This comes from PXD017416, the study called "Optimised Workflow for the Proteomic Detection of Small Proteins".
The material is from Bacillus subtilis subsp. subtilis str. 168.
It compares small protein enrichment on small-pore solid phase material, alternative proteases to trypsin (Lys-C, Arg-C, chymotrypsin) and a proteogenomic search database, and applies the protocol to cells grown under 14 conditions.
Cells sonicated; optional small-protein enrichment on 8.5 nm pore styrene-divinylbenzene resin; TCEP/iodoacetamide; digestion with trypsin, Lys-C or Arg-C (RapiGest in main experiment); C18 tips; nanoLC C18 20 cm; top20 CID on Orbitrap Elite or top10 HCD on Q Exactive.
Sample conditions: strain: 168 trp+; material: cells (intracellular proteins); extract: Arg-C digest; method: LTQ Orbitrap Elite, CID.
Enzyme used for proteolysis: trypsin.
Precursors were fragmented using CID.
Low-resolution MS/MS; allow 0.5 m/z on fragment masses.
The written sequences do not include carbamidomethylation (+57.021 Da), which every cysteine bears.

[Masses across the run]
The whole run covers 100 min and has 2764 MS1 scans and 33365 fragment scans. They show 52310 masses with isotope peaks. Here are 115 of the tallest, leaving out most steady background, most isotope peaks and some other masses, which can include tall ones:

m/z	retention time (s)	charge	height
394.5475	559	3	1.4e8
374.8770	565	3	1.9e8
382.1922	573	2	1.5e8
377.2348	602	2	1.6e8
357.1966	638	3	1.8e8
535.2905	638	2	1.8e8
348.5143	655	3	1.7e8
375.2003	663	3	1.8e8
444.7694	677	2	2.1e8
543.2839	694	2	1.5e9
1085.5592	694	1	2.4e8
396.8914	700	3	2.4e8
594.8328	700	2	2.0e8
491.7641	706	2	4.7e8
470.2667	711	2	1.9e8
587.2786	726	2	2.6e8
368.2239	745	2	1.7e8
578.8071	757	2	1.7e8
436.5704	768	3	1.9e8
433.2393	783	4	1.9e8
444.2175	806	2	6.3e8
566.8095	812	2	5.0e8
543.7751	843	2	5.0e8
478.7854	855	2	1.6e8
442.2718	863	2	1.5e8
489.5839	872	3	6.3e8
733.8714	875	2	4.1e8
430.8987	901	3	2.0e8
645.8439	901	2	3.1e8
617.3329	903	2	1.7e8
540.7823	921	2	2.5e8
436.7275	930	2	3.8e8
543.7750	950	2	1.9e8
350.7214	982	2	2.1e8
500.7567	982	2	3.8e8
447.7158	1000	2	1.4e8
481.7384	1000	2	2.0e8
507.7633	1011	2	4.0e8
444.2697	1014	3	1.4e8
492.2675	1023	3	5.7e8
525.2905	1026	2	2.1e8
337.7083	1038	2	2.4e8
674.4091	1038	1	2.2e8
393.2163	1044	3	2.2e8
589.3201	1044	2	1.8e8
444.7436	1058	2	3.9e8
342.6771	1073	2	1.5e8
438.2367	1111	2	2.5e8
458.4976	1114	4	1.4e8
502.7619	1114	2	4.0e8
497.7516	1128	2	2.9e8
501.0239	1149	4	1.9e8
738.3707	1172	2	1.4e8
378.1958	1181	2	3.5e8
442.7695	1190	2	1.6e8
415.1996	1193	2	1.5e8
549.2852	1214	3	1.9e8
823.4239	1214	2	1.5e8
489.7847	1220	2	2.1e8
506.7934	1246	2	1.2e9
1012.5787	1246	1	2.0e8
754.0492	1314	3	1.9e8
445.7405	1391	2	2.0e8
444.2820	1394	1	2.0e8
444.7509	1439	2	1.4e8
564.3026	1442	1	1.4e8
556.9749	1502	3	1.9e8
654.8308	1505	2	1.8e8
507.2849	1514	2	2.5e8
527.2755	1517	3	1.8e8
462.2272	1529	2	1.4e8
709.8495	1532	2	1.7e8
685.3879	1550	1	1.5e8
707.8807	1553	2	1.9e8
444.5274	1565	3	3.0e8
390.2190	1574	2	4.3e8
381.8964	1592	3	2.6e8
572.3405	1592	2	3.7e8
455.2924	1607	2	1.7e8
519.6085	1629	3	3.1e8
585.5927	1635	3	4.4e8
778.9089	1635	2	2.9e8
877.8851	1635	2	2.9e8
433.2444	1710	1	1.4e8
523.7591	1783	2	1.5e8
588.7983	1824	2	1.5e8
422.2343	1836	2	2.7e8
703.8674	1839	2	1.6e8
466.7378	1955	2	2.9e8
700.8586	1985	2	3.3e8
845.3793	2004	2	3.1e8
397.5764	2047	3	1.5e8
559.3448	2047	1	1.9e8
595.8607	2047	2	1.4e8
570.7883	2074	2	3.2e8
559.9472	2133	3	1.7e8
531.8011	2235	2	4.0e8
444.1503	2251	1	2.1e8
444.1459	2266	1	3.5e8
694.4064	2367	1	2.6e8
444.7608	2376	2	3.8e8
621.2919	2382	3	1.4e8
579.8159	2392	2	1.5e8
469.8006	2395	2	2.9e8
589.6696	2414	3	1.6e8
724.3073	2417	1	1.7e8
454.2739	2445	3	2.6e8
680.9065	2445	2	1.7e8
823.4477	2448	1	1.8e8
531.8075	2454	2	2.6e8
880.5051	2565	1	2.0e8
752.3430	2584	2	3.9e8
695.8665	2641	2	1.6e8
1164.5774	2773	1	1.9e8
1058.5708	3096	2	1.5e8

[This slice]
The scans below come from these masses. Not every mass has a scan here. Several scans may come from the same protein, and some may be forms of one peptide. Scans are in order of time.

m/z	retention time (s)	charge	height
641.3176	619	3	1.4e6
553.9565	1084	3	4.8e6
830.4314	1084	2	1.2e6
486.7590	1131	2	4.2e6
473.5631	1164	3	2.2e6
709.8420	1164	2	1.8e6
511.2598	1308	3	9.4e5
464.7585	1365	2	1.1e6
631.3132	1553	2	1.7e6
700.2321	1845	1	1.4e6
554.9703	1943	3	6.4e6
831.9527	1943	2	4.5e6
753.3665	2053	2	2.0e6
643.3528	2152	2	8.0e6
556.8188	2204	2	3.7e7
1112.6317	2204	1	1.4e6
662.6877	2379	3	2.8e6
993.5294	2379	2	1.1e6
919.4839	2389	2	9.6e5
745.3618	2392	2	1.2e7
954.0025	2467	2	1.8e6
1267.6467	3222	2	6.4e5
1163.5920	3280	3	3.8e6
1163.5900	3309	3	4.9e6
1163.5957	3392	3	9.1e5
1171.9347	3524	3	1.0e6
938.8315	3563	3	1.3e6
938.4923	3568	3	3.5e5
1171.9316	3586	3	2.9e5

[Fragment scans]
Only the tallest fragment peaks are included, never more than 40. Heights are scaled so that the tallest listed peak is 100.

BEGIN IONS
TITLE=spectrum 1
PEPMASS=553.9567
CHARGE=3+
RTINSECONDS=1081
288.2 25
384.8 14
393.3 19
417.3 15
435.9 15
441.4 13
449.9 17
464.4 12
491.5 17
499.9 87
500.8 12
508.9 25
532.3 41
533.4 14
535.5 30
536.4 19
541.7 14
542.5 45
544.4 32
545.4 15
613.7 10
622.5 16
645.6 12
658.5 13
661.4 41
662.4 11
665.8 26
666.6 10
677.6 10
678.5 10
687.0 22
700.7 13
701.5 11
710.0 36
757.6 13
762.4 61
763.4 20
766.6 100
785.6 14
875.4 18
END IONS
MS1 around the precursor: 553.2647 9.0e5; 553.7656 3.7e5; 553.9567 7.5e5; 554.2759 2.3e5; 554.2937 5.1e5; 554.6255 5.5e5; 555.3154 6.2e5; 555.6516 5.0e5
Candidate: KLEKNGDITEDELR
Probability correct: 99%
Could also be: none
From: Ribosome-recycling factor (frr, P81101)
Assignments: y(2) at 288.2 | b(7)++ at 393.3 | y(3) at 417.3 | b(8)++ at 449.9 | b(9)-H2O++ at 491.5 | y(4) at 532.3 | y(4) isotope at 533.4 | b(11)++ at 622.5 | y(11)++ at 645.6 | y(5) at 661.4 | y(5) isotope at 662.4 | b(12)++ at 687.0 | y(12)++ at 710.0 | y(6) at 762.4 | y(6) isotope at 763.4 | y(13)++ at 766.6 | y(7) at 875.4

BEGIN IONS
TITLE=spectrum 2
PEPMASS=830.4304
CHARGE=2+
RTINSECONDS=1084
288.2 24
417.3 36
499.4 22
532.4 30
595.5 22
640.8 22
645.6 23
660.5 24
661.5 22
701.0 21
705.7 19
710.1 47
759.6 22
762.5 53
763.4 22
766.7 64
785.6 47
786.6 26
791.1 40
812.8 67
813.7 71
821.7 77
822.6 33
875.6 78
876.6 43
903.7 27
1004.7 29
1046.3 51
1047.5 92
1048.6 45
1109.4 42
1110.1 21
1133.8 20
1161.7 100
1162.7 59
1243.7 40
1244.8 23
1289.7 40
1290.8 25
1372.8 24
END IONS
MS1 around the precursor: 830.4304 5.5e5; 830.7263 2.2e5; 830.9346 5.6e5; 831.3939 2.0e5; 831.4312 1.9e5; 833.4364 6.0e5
The same neutral mass as scan 1, in a different charge state and at about the same time. The peaks in common include scan 1's y(2), y(3), y(4), y(6), y(7), y(11)++, y(12)++ and y(13)++.
Candidate: KLEKNGDITEDELR
Probability correct: 99%
Could also be: none
From: Ribosome-recycling factor (frr, P81101)
Assignments: y(2) at 288.2 | y(3) at 417.3 | b(4) at 499.4 | y(4) at 532.4 | b(5)-H2O at 595.5 | y(11)++ at 645.6 | y(12)-H2O++ at 701.0 | y(12)++ at 710.1 | y(6) at 762.5 | y(6) isotope at 763.4 | y(13)++ at 766.7 | b(7) at 785.6 | b(7) isotope at 786.6 | precursor-H2O++ at 821.7 | y(7) at 875.6 | y(7) isotope at 876.6 | y(9) at 1047.5 | y(9) isotope at 1048.6 | y(10) at 1161.7 | y(10) isotope at 1162.7 | b(11) at 1243.7 | b(11) isotope at 1244.8 | y(11) at 1289.7 | y(11) isotope at 1290.8 | b(12) at 1372.8

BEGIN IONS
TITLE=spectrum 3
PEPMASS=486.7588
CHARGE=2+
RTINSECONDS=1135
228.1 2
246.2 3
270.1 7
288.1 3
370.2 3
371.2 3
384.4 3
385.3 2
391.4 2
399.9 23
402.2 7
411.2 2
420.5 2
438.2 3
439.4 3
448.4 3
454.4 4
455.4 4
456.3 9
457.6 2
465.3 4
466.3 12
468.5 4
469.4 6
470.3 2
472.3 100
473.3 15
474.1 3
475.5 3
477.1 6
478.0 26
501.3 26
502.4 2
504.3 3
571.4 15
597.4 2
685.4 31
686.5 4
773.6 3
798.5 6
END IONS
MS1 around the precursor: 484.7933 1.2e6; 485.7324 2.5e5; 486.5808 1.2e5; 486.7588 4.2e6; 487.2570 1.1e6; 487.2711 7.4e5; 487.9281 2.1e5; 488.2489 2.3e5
Candidate: SSINVPEAR
Probability correct: 99%
Could also be: none
From: Ribosome-recycling factor (frr, P81101)
Assignments: y(2) at 246.2 | b(3)-H2O at 270.1 | y(7)++ at 399.9 | b(4) at 402.2 | y(4)-H2O at 454.4 | y(4) at 472.3 | y(4) isotope at 473.3 | precursor-H2O++ at 478.0 | b(5) at 501.3 | b(5) isotope at 502.4 | y(5) at 571.4 | y(6) at 685.4 | y(6) isotope at 686.5

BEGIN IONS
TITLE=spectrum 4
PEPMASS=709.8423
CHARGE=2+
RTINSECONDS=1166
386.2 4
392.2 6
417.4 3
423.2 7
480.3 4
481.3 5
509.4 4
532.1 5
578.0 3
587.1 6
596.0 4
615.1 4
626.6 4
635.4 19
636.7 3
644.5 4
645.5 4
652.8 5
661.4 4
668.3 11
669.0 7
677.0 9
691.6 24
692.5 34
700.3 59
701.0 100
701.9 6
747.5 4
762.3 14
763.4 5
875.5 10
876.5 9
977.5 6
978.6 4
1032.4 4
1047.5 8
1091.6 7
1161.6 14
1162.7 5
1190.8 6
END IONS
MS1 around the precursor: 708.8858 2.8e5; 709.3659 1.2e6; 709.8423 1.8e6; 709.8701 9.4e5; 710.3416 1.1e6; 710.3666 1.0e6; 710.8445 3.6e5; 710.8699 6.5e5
Against scan 2, this peptide measures about 241.18 Da lighter. The peaks in common include scan 2's y(3), y(4), y(6), y(7), y(9), y(10) and y(11)++.
Candidate: EKNGDITEDELR
Probability correct: 99%
Could also be: none
From: Ribosome-recycling factor (frr, P81101)
Assignments: y(3) at 417.4 | y(4) at 532.1 | y(11)++ at 645.5 | y(5) at 661.4 | precursor-H2O++ at 701.0 | y(6) at 762.3 | y(6) isotope at 763.4 | y(7) at 875.5 | y(9) at 1047.5 | y(10) at 1161.6 | y(10) isotope at 1162.7

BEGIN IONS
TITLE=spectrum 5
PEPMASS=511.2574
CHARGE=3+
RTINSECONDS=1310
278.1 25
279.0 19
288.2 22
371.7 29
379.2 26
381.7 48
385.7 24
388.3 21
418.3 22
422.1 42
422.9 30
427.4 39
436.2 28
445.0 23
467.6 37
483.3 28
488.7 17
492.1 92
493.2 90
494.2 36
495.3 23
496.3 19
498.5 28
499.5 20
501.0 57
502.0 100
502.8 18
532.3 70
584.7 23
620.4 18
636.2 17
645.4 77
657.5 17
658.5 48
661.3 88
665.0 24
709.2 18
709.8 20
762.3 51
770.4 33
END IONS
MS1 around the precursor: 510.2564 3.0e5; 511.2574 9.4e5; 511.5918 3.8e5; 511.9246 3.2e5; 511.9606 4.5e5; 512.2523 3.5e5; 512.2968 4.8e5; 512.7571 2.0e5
Against scan 4, this peptide measures about 113.08 Da heavier. Shared peaks include scan 4's y(4), y(5), y(6) and y(11)++.
Candidate: LEKNGDITEDELR
Probability correct: 99%
Could also be: none
From: Ribosome-recycling factor (frr, P81101)
Assignments: y(2) at 288.2 | y(6)++ at 381.7 | b(7)++ at 385.7 | b(8)++ at 436.2 | b(9)++ at 501.0 | y(4) at 532.3 | y(11)++ at 645.4 | b(6) at 657.5 | y(5) at 661.3 | y(12)++ at 709.8 | y(6) at 762.3 | b(7) at 770.4

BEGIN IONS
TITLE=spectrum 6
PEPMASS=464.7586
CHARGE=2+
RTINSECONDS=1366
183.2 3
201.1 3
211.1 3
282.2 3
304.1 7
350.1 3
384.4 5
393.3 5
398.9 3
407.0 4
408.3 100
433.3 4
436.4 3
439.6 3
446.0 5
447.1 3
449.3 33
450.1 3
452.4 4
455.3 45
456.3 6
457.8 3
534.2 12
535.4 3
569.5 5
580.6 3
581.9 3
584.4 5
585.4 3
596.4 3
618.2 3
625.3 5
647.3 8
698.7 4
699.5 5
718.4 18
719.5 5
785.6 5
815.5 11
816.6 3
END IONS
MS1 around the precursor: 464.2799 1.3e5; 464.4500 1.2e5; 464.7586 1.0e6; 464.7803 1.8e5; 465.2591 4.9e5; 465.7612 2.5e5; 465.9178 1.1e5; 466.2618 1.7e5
Candidate: IPALTEER
Probability correct: 99%
Could also be: none
From: Ribosome-recycling factor (frr, P81101)
Assignments: a(2) at 183.2 | b(2) at 211.1 | b(3) at 282.2 | y(2) at 304.1 | y(7)++ at 408.3 | y(3) at 433.3 | precursor-H2O++ at 455.3 | y(4) at 534.2 | y(4) isotope at 535.4 | b(6) at 625.3 | y(5) at 647.3 | y(6) at 718.4 | y(6) isotope at 719.5 | y(7) at 815.5 | y(7) isotope at 816.6

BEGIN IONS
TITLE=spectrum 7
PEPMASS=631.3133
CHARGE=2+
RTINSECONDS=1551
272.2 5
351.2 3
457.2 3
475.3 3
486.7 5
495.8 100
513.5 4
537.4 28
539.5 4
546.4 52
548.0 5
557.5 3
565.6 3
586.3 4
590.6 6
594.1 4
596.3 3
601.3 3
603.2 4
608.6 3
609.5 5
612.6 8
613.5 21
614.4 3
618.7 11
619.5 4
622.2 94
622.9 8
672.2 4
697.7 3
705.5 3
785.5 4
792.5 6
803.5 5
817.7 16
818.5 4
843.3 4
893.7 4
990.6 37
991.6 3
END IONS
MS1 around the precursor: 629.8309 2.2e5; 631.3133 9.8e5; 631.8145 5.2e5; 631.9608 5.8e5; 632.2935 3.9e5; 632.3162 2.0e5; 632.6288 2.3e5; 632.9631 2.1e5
Candidate: GLTPTSDGNMIR
Probability correct: 99%
Could also be: none
From: Ribosome-recycling factor (frr, P81101)
Assignments: b(3) at 272.2 | y(9)++ at 495.8 | y(10)-H2O++ at 537.4 | b(6)-H2O at 539.5 | y(10)++ at 546.4 | b(6) at 557.5 | y(5) at 590.6 | precursor-H2O++ at 622.2 | y(6) at 705.5 | y(7) at 792.5 | b(9) at 843.3 | y(8) at 893.7 | y(9) at 990.6 | y(9) isotope at 991.6

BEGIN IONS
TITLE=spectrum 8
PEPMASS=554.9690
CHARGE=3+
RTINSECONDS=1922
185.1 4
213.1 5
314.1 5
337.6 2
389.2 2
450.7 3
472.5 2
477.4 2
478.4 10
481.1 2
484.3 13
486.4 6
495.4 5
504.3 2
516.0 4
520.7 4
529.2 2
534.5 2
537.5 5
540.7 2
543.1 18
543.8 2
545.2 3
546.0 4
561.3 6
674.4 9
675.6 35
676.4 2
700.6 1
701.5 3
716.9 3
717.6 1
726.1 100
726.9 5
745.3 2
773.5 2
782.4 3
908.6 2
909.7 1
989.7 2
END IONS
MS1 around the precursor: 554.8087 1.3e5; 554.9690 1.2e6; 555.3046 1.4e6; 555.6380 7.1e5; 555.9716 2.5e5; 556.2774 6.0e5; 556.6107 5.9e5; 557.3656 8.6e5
Candidate: VITPYDKTAIGDIEK
Probability correct: 99%
Could also be: none
From: Ribosome-recycling factor (frr, P81101)
Assignments: a(2) at 185.1 | b(2) at 213.1 | b(3) at 314.1 | y(13)-H2O+++ at 478.4 | y(13)+++ at 484.3 | b(9)++ at 495.4 | b(10)-H2O++ at 543.1 | y(10)++ at 545.2 | y(5) at 561.3 | y(6) at 674.4 | y(12)++ at 675.6 | y(13)-H2O++ at 716.9 | y(13)++ at 726.1 | y(14)++ at 782.4 | b(9) at 989.7

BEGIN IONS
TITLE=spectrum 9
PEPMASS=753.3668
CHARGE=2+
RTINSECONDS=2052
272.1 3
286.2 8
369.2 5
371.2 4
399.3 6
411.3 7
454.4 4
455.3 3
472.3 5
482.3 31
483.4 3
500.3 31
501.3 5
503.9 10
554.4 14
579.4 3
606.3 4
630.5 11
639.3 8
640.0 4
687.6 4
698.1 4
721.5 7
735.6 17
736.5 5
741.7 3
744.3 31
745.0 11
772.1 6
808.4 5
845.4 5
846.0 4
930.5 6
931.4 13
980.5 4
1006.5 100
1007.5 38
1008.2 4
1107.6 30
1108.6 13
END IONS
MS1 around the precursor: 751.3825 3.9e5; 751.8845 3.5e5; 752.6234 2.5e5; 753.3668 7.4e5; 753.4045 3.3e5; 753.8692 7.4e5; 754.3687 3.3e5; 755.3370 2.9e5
Candidate: DLGLTPTSDGNM(ox)IR
Probability correct: 99%
Could also be: none
From: Ribosome-recycling factor (frr, P81101)
Assignments: b(3) at 286.2 | b(4) at 399.3 | a(5) at 472.3 | b(5)-H2O at 482.3 | b(5)-H2O isotope at 483.4 | b(5) at 500.3 | b(5) isotope at 501.3 | y(9)++ at 503.9 | y(10)++ at 554.4 | b(6)-H2O at 579.4 | y(5) at 606.3 | y(12)-H2O++ at 630.5 | y(12)++ at 639.3 | y(6) at 721.5 | precursor-H2O++ at 744.3 | y(7) at 808.4 | y(9) at 1006.5 | y(9) isotope at 1007.5 | y(10) at 1107.6 | y(10) isotope at 1108.6

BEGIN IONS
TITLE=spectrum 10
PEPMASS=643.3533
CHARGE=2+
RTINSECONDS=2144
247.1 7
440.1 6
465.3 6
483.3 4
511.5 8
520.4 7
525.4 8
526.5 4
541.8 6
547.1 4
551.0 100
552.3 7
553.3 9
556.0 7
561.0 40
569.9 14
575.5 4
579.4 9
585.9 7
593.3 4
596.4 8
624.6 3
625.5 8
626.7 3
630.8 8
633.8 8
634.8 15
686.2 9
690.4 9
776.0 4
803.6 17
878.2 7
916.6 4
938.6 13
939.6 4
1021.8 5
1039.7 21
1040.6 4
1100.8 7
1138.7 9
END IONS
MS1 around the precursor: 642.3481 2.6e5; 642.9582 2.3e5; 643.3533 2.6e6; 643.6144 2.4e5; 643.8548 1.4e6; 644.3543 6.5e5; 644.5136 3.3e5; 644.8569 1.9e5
Candidate: ANPSLLDKVTVE
Probability correct: 99%
Could also be: none
From: Ribosome-recycling factor (frr, P81101)
Assignments: y(2) at 247.1 | b(5)-H2O at 465.3 | b(5) at 483.3 | b(10)-H2O++ at 511.5 | y(10)++ at 551.0 | b(11)-H2O++ at 561.0 | b(11)++ at 569.9 | y(5) at 575.5 | b(6)-NH3 at 579.4 | b(6) at 596.4 | y(6) at 690.4 | y(7) at 803.6 | y(8) at 916.6 | b(9) at 938.6 | b(9) isotope at 939.6 | b(10)-H2O at 1021.8 | b(10) at 1039.7 | b(10) isotope at 1040.6 | y(10) at 1100.8 | b(11) at 1138.7

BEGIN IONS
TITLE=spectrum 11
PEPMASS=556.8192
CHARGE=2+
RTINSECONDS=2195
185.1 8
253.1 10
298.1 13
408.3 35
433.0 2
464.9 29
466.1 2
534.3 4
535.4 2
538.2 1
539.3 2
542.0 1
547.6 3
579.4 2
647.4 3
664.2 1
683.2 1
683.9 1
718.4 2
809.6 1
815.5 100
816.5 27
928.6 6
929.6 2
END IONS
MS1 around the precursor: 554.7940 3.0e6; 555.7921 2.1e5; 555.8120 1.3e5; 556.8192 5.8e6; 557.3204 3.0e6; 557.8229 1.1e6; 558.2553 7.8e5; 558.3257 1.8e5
Against scan 6, this peptide measures about 184.12 Da heavier. Shared peaks include that scan's y(4), y(5), y(7) and y(7)++. Moved by the same mass: scan 6's b(6) to 809.6 (b(8) here).
Candidate: IAIPALTEER
Probability correct: 99%
Could also be: none
From: Ribosome-recycling factor (frr, P81101)
Assignments: b(2) at 185.1 | b(3) at 298.1 | y(7)++ at 408.3 | y(8)++ at 464.9 | y(4) at 534.3 | b(6) at 579.4 | y(5) at 647.4 | b(8) at 809.6 | y(7) at 815.5 | y(7) isotope at 816.5 | y(8) at 928.6 | y(8) isotope at 929.6

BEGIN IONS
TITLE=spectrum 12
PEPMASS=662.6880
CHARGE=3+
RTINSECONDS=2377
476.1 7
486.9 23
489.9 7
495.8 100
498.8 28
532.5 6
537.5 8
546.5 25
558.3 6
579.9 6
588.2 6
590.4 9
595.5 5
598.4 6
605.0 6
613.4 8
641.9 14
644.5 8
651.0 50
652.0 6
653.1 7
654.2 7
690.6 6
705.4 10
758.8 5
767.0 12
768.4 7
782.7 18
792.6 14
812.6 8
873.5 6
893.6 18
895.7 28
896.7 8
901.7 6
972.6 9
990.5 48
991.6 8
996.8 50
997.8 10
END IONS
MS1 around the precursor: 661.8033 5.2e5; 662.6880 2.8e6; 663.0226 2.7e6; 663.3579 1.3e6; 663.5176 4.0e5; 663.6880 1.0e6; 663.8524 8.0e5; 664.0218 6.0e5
Compared with scan 7, the neutral mass is about 724.43 Da heavier. Shared peaks include that scan's y(5), y(6), y(7), y(8), y(9), y(9)++ and y(10)++. Shifted by that mass: scan 7's b(3) to 996.8 (b(10) here).
Candidate: AILKADLGLTPTSDGNMIR
Probability correct: 90%
Could also be: none
From: Ribosome-recycling factor (frr, P81101)
Assignments: y(9)-H2O++ at 486.9 | y(9)++ at 495.8 | b(10)++ at 498.8 | y(10)-H2O++ at 537.5 | y(10)++ at 546.5 | y(5) at 590.4 | b(13)++ at 641.9 | y(6) at 705.4 | b(8) at 782.7 | y(7) at 792.6 | y(8) at 893.6 | b(9) at 895.7 | b(9) isotope at 896.7 | y(17)++ at 901.7 | y(9)-H2O at 972.6 | y(9) at 990.5 | y(9) isotope at 991.6 | b(10) at 996.8 | b(10) isotope at 997.8

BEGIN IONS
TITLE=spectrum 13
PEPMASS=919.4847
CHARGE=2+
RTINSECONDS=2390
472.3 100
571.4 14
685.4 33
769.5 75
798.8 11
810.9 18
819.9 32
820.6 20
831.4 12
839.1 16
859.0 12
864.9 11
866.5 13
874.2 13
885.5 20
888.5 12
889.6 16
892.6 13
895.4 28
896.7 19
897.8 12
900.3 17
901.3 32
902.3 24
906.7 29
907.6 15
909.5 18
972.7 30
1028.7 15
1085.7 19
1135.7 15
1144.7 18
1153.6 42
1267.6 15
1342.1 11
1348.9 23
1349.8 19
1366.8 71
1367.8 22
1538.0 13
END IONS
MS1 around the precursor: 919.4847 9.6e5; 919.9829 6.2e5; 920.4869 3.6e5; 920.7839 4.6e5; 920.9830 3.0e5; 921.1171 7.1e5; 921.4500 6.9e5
Against scan 3, this peptide measures about 865.45 Da heavier. Recurring here: that scan's y(4), y(5) and y(6). Shifted by that mass: scan 3's b(4) to 1267.6 (b(12) here), b(5) to 1366.8 (b(13) here).
Candidate: AQTPLNQLSSINVPEAR
Probability correct: 99%
Could also be: none
From: Ribosome-recycling factor (frr, P81101)
Assignments: y(4) at 472.3 | y(5) at 571.4 | y(6) at 685.4 | y(14)++ at 769.5 | y(15)++ at 819.9 | b(8) at 866.5 | y(8) at 885.5 | y(9) at 972.7 | y(10) at 1085.7 | b(11) at 1153.6 | b(12) at 1267.6 | b(13) at 1366.8 | b(13) isotope at 1367.8

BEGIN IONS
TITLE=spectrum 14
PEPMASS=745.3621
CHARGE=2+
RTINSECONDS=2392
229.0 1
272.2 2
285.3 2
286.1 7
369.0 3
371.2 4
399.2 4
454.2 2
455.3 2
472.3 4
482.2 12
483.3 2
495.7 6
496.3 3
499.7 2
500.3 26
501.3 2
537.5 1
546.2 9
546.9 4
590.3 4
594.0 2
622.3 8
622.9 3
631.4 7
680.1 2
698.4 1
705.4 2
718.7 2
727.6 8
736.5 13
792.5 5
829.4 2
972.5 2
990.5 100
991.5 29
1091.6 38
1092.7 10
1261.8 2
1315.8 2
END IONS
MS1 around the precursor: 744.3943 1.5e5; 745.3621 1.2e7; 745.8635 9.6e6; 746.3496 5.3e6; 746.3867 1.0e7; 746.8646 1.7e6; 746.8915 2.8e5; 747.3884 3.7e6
Against scan 9, the neutral mass is about 16.01 Da lighter. Recurring here: scan 9's b(3), b(4) and b(5). Shifted by that mass, divided by the ion's charge: that scan's y(5) to 590.3, y(6) to 705.4, y(7) to 792.5, y(9) to 990.5, y(9)++ to 495.7.
Candidate: DLGLTPTSDGNMIR
Probability correct: 99%
Could also be: none
From: Ribosome-recycling factor (frr, P81101)
Assignments: b(2) at 229.0 | b(3) at 286.1 | a(4) at 371.2 | b(4) at 399.2 | a(5) at 472.3 | b(5)-H2O at 482.2 | y(9)++ at 495.7 | b(5) at 500.3 | b(5) isotope at 501.3 | y(10)++ at 546.2 | y(5) at 590.3 | y(11)-H2O++ at 594.0 | y(12)-H2O++ at 622.3 | y(12)++ at 631.4 | b(7) at 698.4 | y(6) at 705.4 | precursor-H2O++ at 736.5 | y(7) at 792.5 | y(9)-H2O at 972.5 | y(9) at 990.5 | y(9) isotope at 991.5 | y(10) at 1091.6 | y(10) isotope at 1092.7

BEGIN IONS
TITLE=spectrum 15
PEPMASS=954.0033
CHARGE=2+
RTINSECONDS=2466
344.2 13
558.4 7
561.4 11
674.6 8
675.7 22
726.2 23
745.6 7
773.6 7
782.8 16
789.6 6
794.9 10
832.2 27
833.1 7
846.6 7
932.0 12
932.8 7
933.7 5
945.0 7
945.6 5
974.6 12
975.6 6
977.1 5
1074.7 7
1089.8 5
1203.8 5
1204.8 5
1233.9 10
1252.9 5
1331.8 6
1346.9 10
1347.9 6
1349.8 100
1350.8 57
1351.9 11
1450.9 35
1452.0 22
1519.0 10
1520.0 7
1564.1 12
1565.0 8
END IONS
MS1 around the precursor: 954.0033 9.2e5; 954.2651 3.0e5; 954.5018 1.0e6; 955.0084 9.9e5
Against scan 8, the neutral mass is about 244.11 Da heavier. The peaks in common include scan 8's y(5), y(6), y(12)++, y(13)++ and y(14)++. Shifted by that mass: that scan's b(3) to 558.4 (b(5) here), b(9) to 1233.9 (b(11) here).
Candidate: MLVITPYDKTAIGDIEK
Probability correct: 99%
Could also be: none
From: Ribosome-recycling factor (frr, P81101)
Assignments: b(3) at 344.2 | b(5) at 558.4 | y(5) at 561.4 | y(6) at 674.6 | y(12)++ at 675.7 | y(13)++ at 726.2 | y(7) at 745.6 | y(14)-H2O++ at 773.6 | y(14)++ at 782.8 | y(15)++ at 832.2 | y(8) at 846.6 | y(9) at 974.6 | y(9) isotope at 975.6 | y(10) at 1089.8 | b(11) at 1233.9 | y(11) at 1252.9 | y(12)-H2O at 1331.8 | b(12) at 1346.9 | b(12) isotope at 1347.9 | y(12) at 1349.8 | y(12) isotope at 1350.8 | y(13) at 1450.9 | y(13) isotope at 1452.0 | b(14) at 1519.0 | b(14) isotope at 1520.0 | y(14) at 1564.1 | y(14) isotope at 1565.0

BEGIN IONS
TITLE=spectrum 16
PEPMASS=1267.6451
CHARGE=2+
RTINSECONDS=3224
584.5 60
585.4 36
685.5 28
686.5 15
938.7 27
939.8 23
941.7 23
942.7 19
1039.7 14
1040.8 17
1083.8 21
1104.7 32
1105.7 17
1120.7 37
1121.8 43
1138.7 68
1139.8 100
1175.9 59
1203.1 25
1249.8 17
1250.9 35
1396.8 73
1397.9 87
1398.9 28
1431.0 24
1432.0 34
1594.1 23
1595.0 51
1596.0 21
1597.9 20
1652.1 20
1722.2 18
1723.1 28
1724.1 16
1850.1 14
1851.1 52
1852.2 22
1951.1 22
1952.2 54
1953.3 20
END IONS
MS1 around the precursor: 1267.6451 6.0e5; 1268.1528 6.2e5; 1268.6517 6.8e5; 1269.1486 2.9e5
Compared with scan 10, this peptide measures about 1248.58 Da heavier. Recurring here: scan 10's b(9), b(10) and b(11).
Candidate: ANPSLLDKVTVEYYGAQTPLNQL
Probability correct: 90%
Could also be: none
From: Ribosome-recycling factor (frr, P81101)
Assignments: y(5) at 584.5 | y(6) at 685.5 | y(6) isotope at 686.5 | b(9) at 938.7 | y(9) at 941.7 | b(10) at 1039.7 | y(10) at 1104.7 | y(10) isotope at 1105.7 | b(11)-H2O at 1120.7 | b(11) at 1138.7 | b(12)-H2O or y(11)-H2O at 1249.8 | y(12) at 1396.8 | b(13) at 1431.0 | b(14) at 1594.1 | b(17) at 1850.1 | b(18) at 1951.1

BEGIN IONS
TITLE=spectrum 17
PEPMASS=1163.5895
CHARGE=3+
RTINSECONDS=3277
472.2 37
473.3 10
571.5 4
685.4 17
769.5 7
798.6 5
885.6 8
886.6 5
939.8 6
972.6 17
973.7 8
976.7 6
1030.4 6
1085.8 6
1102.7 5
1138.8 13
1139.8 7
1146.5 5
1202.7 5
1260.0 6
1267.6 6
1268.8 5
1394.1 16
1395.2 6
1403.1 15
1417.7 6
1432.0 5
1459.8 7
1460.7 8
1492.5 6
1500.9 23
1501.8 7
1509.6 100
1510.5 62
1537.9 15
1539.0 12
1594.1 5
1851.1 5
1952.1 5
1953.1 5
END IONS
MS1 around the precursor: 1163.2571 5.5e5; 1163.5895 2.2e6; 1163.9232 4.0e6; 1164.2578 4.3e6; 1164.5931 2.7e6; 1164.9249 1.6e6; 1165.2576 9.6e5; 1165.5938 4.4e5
Against scan 13, the neutral mass is about 1650.79 Da heavier. Shared peaks include that scan's y(4), y(5), y(6), y(8), y(9), y(10) and y(14)++.
Candidate: AN(deam)PSLLDKVTVEYYGAQTPLNQLSSINVPEAR
Probability correct: 55%
Could also be: ANPSLLDKVTVEYYGAQ(deam)TPLNQLSSINVPEAR (20%)
From: Ribosome-recycling factor (frr, P81101), if the peptide is right
Assignments (top candidate): y(4) at 472.2 | y(4) isotope at 473.3 | y(5) at 571.5 | y(6) at 685.4 | y(14)++ at 769.5 | y(7) at 798.6 | y(8) at 885.6 | y(8) isotope at 886.6 | y(9) at 972.6 | y(9) isotope at 973.7 | b(18)++ at 976.7 | y(10) at 1085.8 | b(21)++ at 1138.8 | b(22)++ at 1202.7 | b(26)-H2O++ at 1394.1 | b(26)++ at 1403.1 | b(13) at 1432.0 | b(27)++ at 1459.8 | b(28)++ at 1509.6 | y(14) at 1537.9 | y(14) isotope at 1539.0 | b(17) at 1851.1 | b(18) at 1952.1 | b(18) isotope at 1953.1

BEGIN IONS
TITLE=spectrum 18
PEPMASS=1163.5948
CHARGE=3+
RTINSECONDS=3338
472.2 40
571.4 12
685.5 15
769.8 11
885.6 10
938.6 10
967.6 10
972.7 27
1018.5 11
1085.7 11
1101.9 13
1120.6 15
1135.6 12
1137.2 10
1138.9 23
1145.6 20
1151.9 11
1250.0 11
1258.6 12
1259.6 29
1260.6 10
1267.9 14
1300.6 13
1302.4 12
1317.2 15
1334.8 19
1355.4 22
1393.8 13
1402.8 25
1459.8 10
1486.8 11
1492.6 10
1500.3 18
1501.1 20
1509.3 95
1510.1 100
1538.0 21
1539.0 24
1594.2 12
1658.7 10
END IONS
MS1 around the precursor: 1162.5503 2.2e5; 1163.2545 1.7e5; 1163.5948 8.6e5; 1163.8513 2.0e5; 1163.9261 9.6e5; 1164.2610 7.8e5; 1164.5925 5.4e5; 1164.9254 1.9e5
Candidate: ANPSLLDKVTVEYYGAQTPLN(deam)QLSSINVPEAR
Probability correct: 35%
Could also be: ANPSLLDKVTVEYYGAQTPLNQ(deam)LSSINVPEAR (30%); ANPSLLDKVTVEYYGAQ(deam)TPLNQLSSINVPEAR (15%)
From: Ribosome-recycling factor (frr, P81101)
Assignments (top candidate): y(4) at 472.2 | y(5) at 571.4 | y(6) at 685.5 | y(8) at 885.6 | b(9) at 938.6 | y(9) at 972.7 | y(10) at 1085.7 | b(21)++ or b(11) at 1138.9 | b(23)++ at 1259.6 | b(12) at 1267.9 | b(26)-H2O++ at 1393.8 | b(26)++ or a(13) at 1402.8 | b(27)++ at 1459.8 | b(28)-H2O++ at 1500.3 | b(28)++ at 1509.3 | y(14) at 1539.0

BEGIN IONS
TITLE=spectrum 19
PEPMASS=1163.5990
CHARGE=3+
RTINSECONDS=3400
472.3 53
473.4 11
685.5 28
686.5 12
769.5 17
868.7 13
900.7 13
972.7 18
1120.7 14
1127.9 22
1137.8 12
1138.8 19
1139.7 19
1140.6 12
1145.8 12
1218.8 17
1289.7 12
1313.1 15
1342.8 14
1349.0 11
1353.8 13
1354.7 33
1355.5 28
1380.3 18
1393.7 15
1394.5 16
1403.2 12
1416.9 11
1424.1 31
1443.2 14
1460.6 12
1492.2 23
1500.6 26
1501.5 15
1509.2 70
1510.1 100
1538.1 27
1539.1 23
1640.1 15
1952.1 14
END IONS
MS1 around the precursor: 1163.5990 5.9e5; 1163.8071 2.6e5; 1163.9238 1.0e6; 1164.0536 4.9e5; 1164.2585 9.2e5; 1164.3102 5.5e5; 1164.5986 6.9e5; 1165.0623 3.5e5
Candidate: ANPSLLDKVTVEYYGAQTPLNQLSSINVPEAR picked at isotope +1
Probability correct: 25%
Could also be: AN(deam)PSLLDKVTVEYYGAQTPLNQLSSINVPEAR (10%); ANPSLLDKVTVEYYGAQ(deam)TPLNQLSSINVPEAR (10%); ANPSLLDKVTVEYYGAQTPLNQ(deam)LSSINVPEAR (5%)
From: Ribosome-recycling factor (frr, P81101), if the peptide is right
Assignments (top candidate): y(4) at 472.3 | y(4) isotope at 473.4 | y(6) at 685.5 | y(6) isotope at 686.5 | y(14)++ at 769.5 | y(8)-NH3 at 868.7 | y(9) at 972.7 | b(11) at 1138.8 | b(28)++ at 1509.2 | y(14) at 1538.1 | y(14) isotope at 1539.1

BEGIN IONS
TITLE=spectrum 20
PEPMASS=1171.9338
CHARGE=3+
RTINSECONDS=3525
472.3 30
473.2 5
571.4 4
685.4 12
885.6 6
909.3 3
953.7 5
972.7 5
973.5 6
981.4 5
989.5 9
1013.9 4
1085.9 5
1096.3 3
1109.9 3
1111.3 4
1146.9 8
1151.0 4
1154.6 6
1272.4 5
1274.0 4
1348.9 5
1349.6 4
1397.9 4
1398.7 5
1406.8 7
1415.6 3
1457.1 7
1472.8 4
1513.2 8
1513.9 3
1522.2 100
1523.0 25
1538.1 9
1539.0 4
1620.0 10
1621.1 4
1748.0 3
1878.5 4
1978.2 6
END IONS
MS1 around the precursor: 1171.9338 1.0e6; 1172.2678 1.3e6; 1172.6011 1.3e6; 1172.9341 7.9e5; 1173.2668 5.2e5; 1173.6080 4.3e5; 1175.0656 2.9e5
Candidate: (+26)-ANPSLLDKVTVEYYGAQTPLNQLSSINVPEAR
Probability correct: 25%
Could also be: none
From: Ribosome-recycling factor (frr, P81101), if the peptide is right
Assignments: y(4) at 472.3 | y(4) isotope at 473.2 | y(5) at 571.4 | y(6) at 685.4 | y(8) at 885.6 | y(9) at 972.7 | b(18)++ at 989.5 | y(20)++ at 1111.3 | b(11)-H2O at 1146.9 | b(26)++ at 1415.6 | b(13) at 1457.1 | b(28)++ at 1522.2 | y(14) at 1538.1 | y(14) isotope at 1539.0 | b(14) at 1620.0 | b(16) at 1748.0

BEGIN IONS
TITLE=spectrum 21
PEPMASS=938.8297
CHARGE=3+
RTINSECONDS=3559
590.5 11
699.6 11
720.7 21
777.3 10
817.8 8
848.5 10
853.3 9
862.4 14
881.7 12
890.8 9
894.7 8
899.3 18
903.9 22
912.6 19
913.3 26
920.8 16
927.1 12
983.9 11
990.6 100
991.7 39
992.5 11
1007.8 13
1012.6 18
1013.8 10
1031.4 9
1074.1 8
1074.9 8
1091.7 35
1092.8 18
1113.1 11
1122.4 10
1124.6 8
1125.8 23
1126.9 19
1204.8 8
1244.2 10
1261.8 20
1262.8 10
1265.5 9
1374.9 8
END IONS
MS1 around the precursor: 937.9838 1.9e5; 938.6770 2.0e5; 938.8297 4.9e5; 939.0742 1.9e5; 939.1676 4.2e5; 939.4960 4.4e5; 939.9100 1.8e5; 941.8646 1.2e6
Candidate: TAIGDIEKAILKADLGLTPTSDGNMIR picked at isotope +1
Probability correct: 80%
Could also be: TAIGDIEKAILKADLGLTPTSDGN(deam)MIR (10%)
From: Ribosome-recycling factor (frr, P81101)
Assignments (top candidate): y(5) at 590.5 | b(14)++ at 720.7 | b(15)++ at 777.3 | b(17)-H2O++ at 853.3 | b(17)++ at 862.4 | b(18)++ at 912.6 | y(9) at 990.6 | y(9) isotope at 991.7 | b(10) at 1012.6 | b(10) isotope at 1013.8 | y(10) at 1091.7 | y(10) isotope at 1092.8 | b(22)++ at 1113.1 | y(21)++ at 1122.4 | b(11) at 1125.8 | b(11) isotope at 1126.9 | y(11) at 1204.8 | y(12) at 1261.8 | y(12) isotope at 1262.8 | y(13) at 1374.9

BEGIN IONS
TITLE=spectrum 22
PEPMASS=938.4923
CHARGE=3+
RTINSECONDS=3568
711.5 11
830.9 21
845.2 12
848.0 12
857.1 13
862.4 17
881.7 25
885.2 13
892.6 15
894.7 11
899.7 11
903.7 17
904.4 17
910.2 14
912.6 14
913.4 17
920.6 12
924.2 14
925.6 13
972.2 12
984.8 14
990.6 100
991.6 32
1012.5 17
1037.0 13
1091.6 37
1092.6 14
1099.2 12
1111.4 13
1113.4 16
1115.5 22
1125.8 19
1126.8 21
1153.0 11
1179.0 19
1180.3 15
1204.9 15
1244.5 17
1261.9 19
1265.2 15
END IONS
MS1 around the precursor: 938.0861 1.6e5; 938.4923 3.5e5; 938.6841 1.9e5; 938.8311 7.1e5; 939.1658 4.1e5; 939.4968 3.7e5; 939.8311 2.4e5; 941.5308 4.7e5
Candidate: TAIGDIEKAILKADLGLTPTSDGNMIR
Probability correct: 90%
Could also be: none
From: Ribosome-recycling factor (frr, P81101)
Assignments: y(16)++ at 845.2 | b(17)++ at 862.4 | b(9) at 899.7 | b(18)++ at 912.6 | y(9) at 990.6 | y(9) isotope at 991.6 | b(10) at 1012.5 | y(10) at 1091.6 | y(10) isotope at 1092.6 | b(11) at 1125.8 | y(22)++ at 1179.0 | y(11) at 1204.9 | y(12) at 1261.9

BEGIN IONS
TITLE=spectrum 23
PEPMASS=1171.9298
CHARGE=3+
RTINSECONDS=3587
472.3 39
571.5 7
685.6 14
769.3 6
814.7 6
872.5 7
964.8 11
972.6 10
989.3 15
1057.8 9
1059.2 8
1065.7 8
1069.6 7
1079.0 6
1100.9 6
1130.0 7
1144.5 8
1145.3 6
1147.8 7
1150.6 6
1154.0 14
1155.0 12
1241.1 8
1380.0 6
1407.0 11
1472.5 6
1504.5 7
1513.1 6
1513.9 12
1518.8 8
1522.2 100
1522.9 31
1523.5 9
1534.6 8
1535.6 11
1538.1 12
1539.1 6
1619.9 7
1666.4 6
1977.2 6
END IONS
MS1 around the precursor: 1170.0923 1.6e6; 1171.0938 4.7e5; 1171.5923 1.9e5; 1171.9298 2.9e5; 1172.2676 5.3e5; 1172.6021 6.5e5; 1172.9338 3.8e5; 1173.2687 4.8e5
Candidate: (+26)-ANPSLLDKVTVEYYGAQTPLNQLSSINVPEAR
Probability correct: 35%
Could also be: none
From: Ribosome-recycling factor (frr, P81101), if the peptide is right
Assignments: y(4) at 472.3 | y(5) at 571.5 | y(6) at 685.6 | b(9) at 964.8 | y(9) at 972.6 | b(18)++ at 989.3 | b(10) at 1065.7 | y(29)+++ at 1069.6 | b(11)-NH3 at 1147.8 | b(27)++ at 1472.5 | b(28)-H2O++ at 1513.1 | b(28)++ at 1522.2 | y(14) at 1538.1 | y(14) isotope at 1539.1 | b(14) at 1619.9 | b(18) at 1977.2

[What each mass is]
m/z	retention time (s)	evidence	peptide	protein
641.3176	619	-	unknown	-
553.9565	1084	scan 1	KLEKNGDITEDELR	frr
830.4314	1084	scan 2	KLEKNGDITEDELR	frr
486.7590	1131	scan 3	SSINVPEAR	frr
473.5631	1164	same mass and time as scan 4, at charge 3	EKNGDITEDELR	frr
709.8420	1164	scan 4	EKNGDITEDELR	frr
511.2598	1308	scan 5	LEKNGDITEDELR	frr
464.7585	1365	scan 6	IPALTEER	frr
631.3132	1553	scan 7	GLTPTSDGNMIR	frr
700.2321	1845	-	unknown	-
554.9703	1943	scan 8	VITPYDKTAIGDIEK	frr
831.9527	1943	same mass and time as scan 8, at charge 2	VITPYDKTAIGDIEK	frr
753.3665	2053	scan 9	DLGLTPTSDGNM(ox)IR	frr
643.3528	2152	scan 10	ANPSLLDKVTVE	frr
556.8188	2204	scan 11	IAIPALTEER	frr
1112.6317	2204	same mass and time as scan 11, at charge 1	IAIPALTEER	frr
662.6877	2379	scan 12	AILKADLGLTPTSDGNMIR	frr
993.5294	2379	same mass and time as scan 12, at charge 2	AILKADLGLTPTSDGNMIR	frr
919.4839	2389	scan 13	AQTPLNQLSSINVPEAR	frr
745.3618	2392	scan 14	DLGLTPTSDGNMIR	frr
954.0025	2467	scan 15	MLVITPYDKTAIGDIEK	frr
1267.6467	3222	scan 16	ANPSLLDKVTVEYYGAQTPLNQL	frr
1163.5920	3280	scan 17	AN(deam)PSLLDKVTVEYYGAQTPLNQLSSINVPEAR (uncertain)	frr, if the peptide is right
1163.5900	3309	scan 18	ANPSLLDKVTVEYYGAQTPLN(deam)QLSSINVPEAR (site uncertain)	frr
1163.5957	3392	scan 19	ANPSLLDKVTVEYYGAQTPLNQLSSINVPEAR picked at isotope +1 (only a guess)	frr, if the peptide is right
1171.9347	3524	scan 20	(+26)-ANPSLLDKVTVEYYGAQTPLNQLSSINVPEAR (only a guess)	frr, if the peptide is right
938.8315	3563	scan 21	TAIGDIEKAILKADLGLTPTSDGNMIR picked at isotope +1 (uncertain)	frr
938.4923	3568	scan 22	TAIGDIEKAILKADLGLTPTSDGNMIR	frr
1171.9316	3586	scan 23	(+26)-ANPSLLDKVTVEYYGAQTPLNQLSSINVPEAR (only a guess)	frr, if the peptide is right

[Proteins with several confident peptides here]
- Scans 1, 2, 3, 4, 5, 6, 7, 8, 9, 10, 11, 12, 13, 14, 15, 16, 18, 21 and 22: 16 peptides of Ribosome-recycling factor (frr, P81101). These scans cover residues 32-109 and 141-154 of its 185 residues. Scans 17, 19, 20 and 23 may belong here too.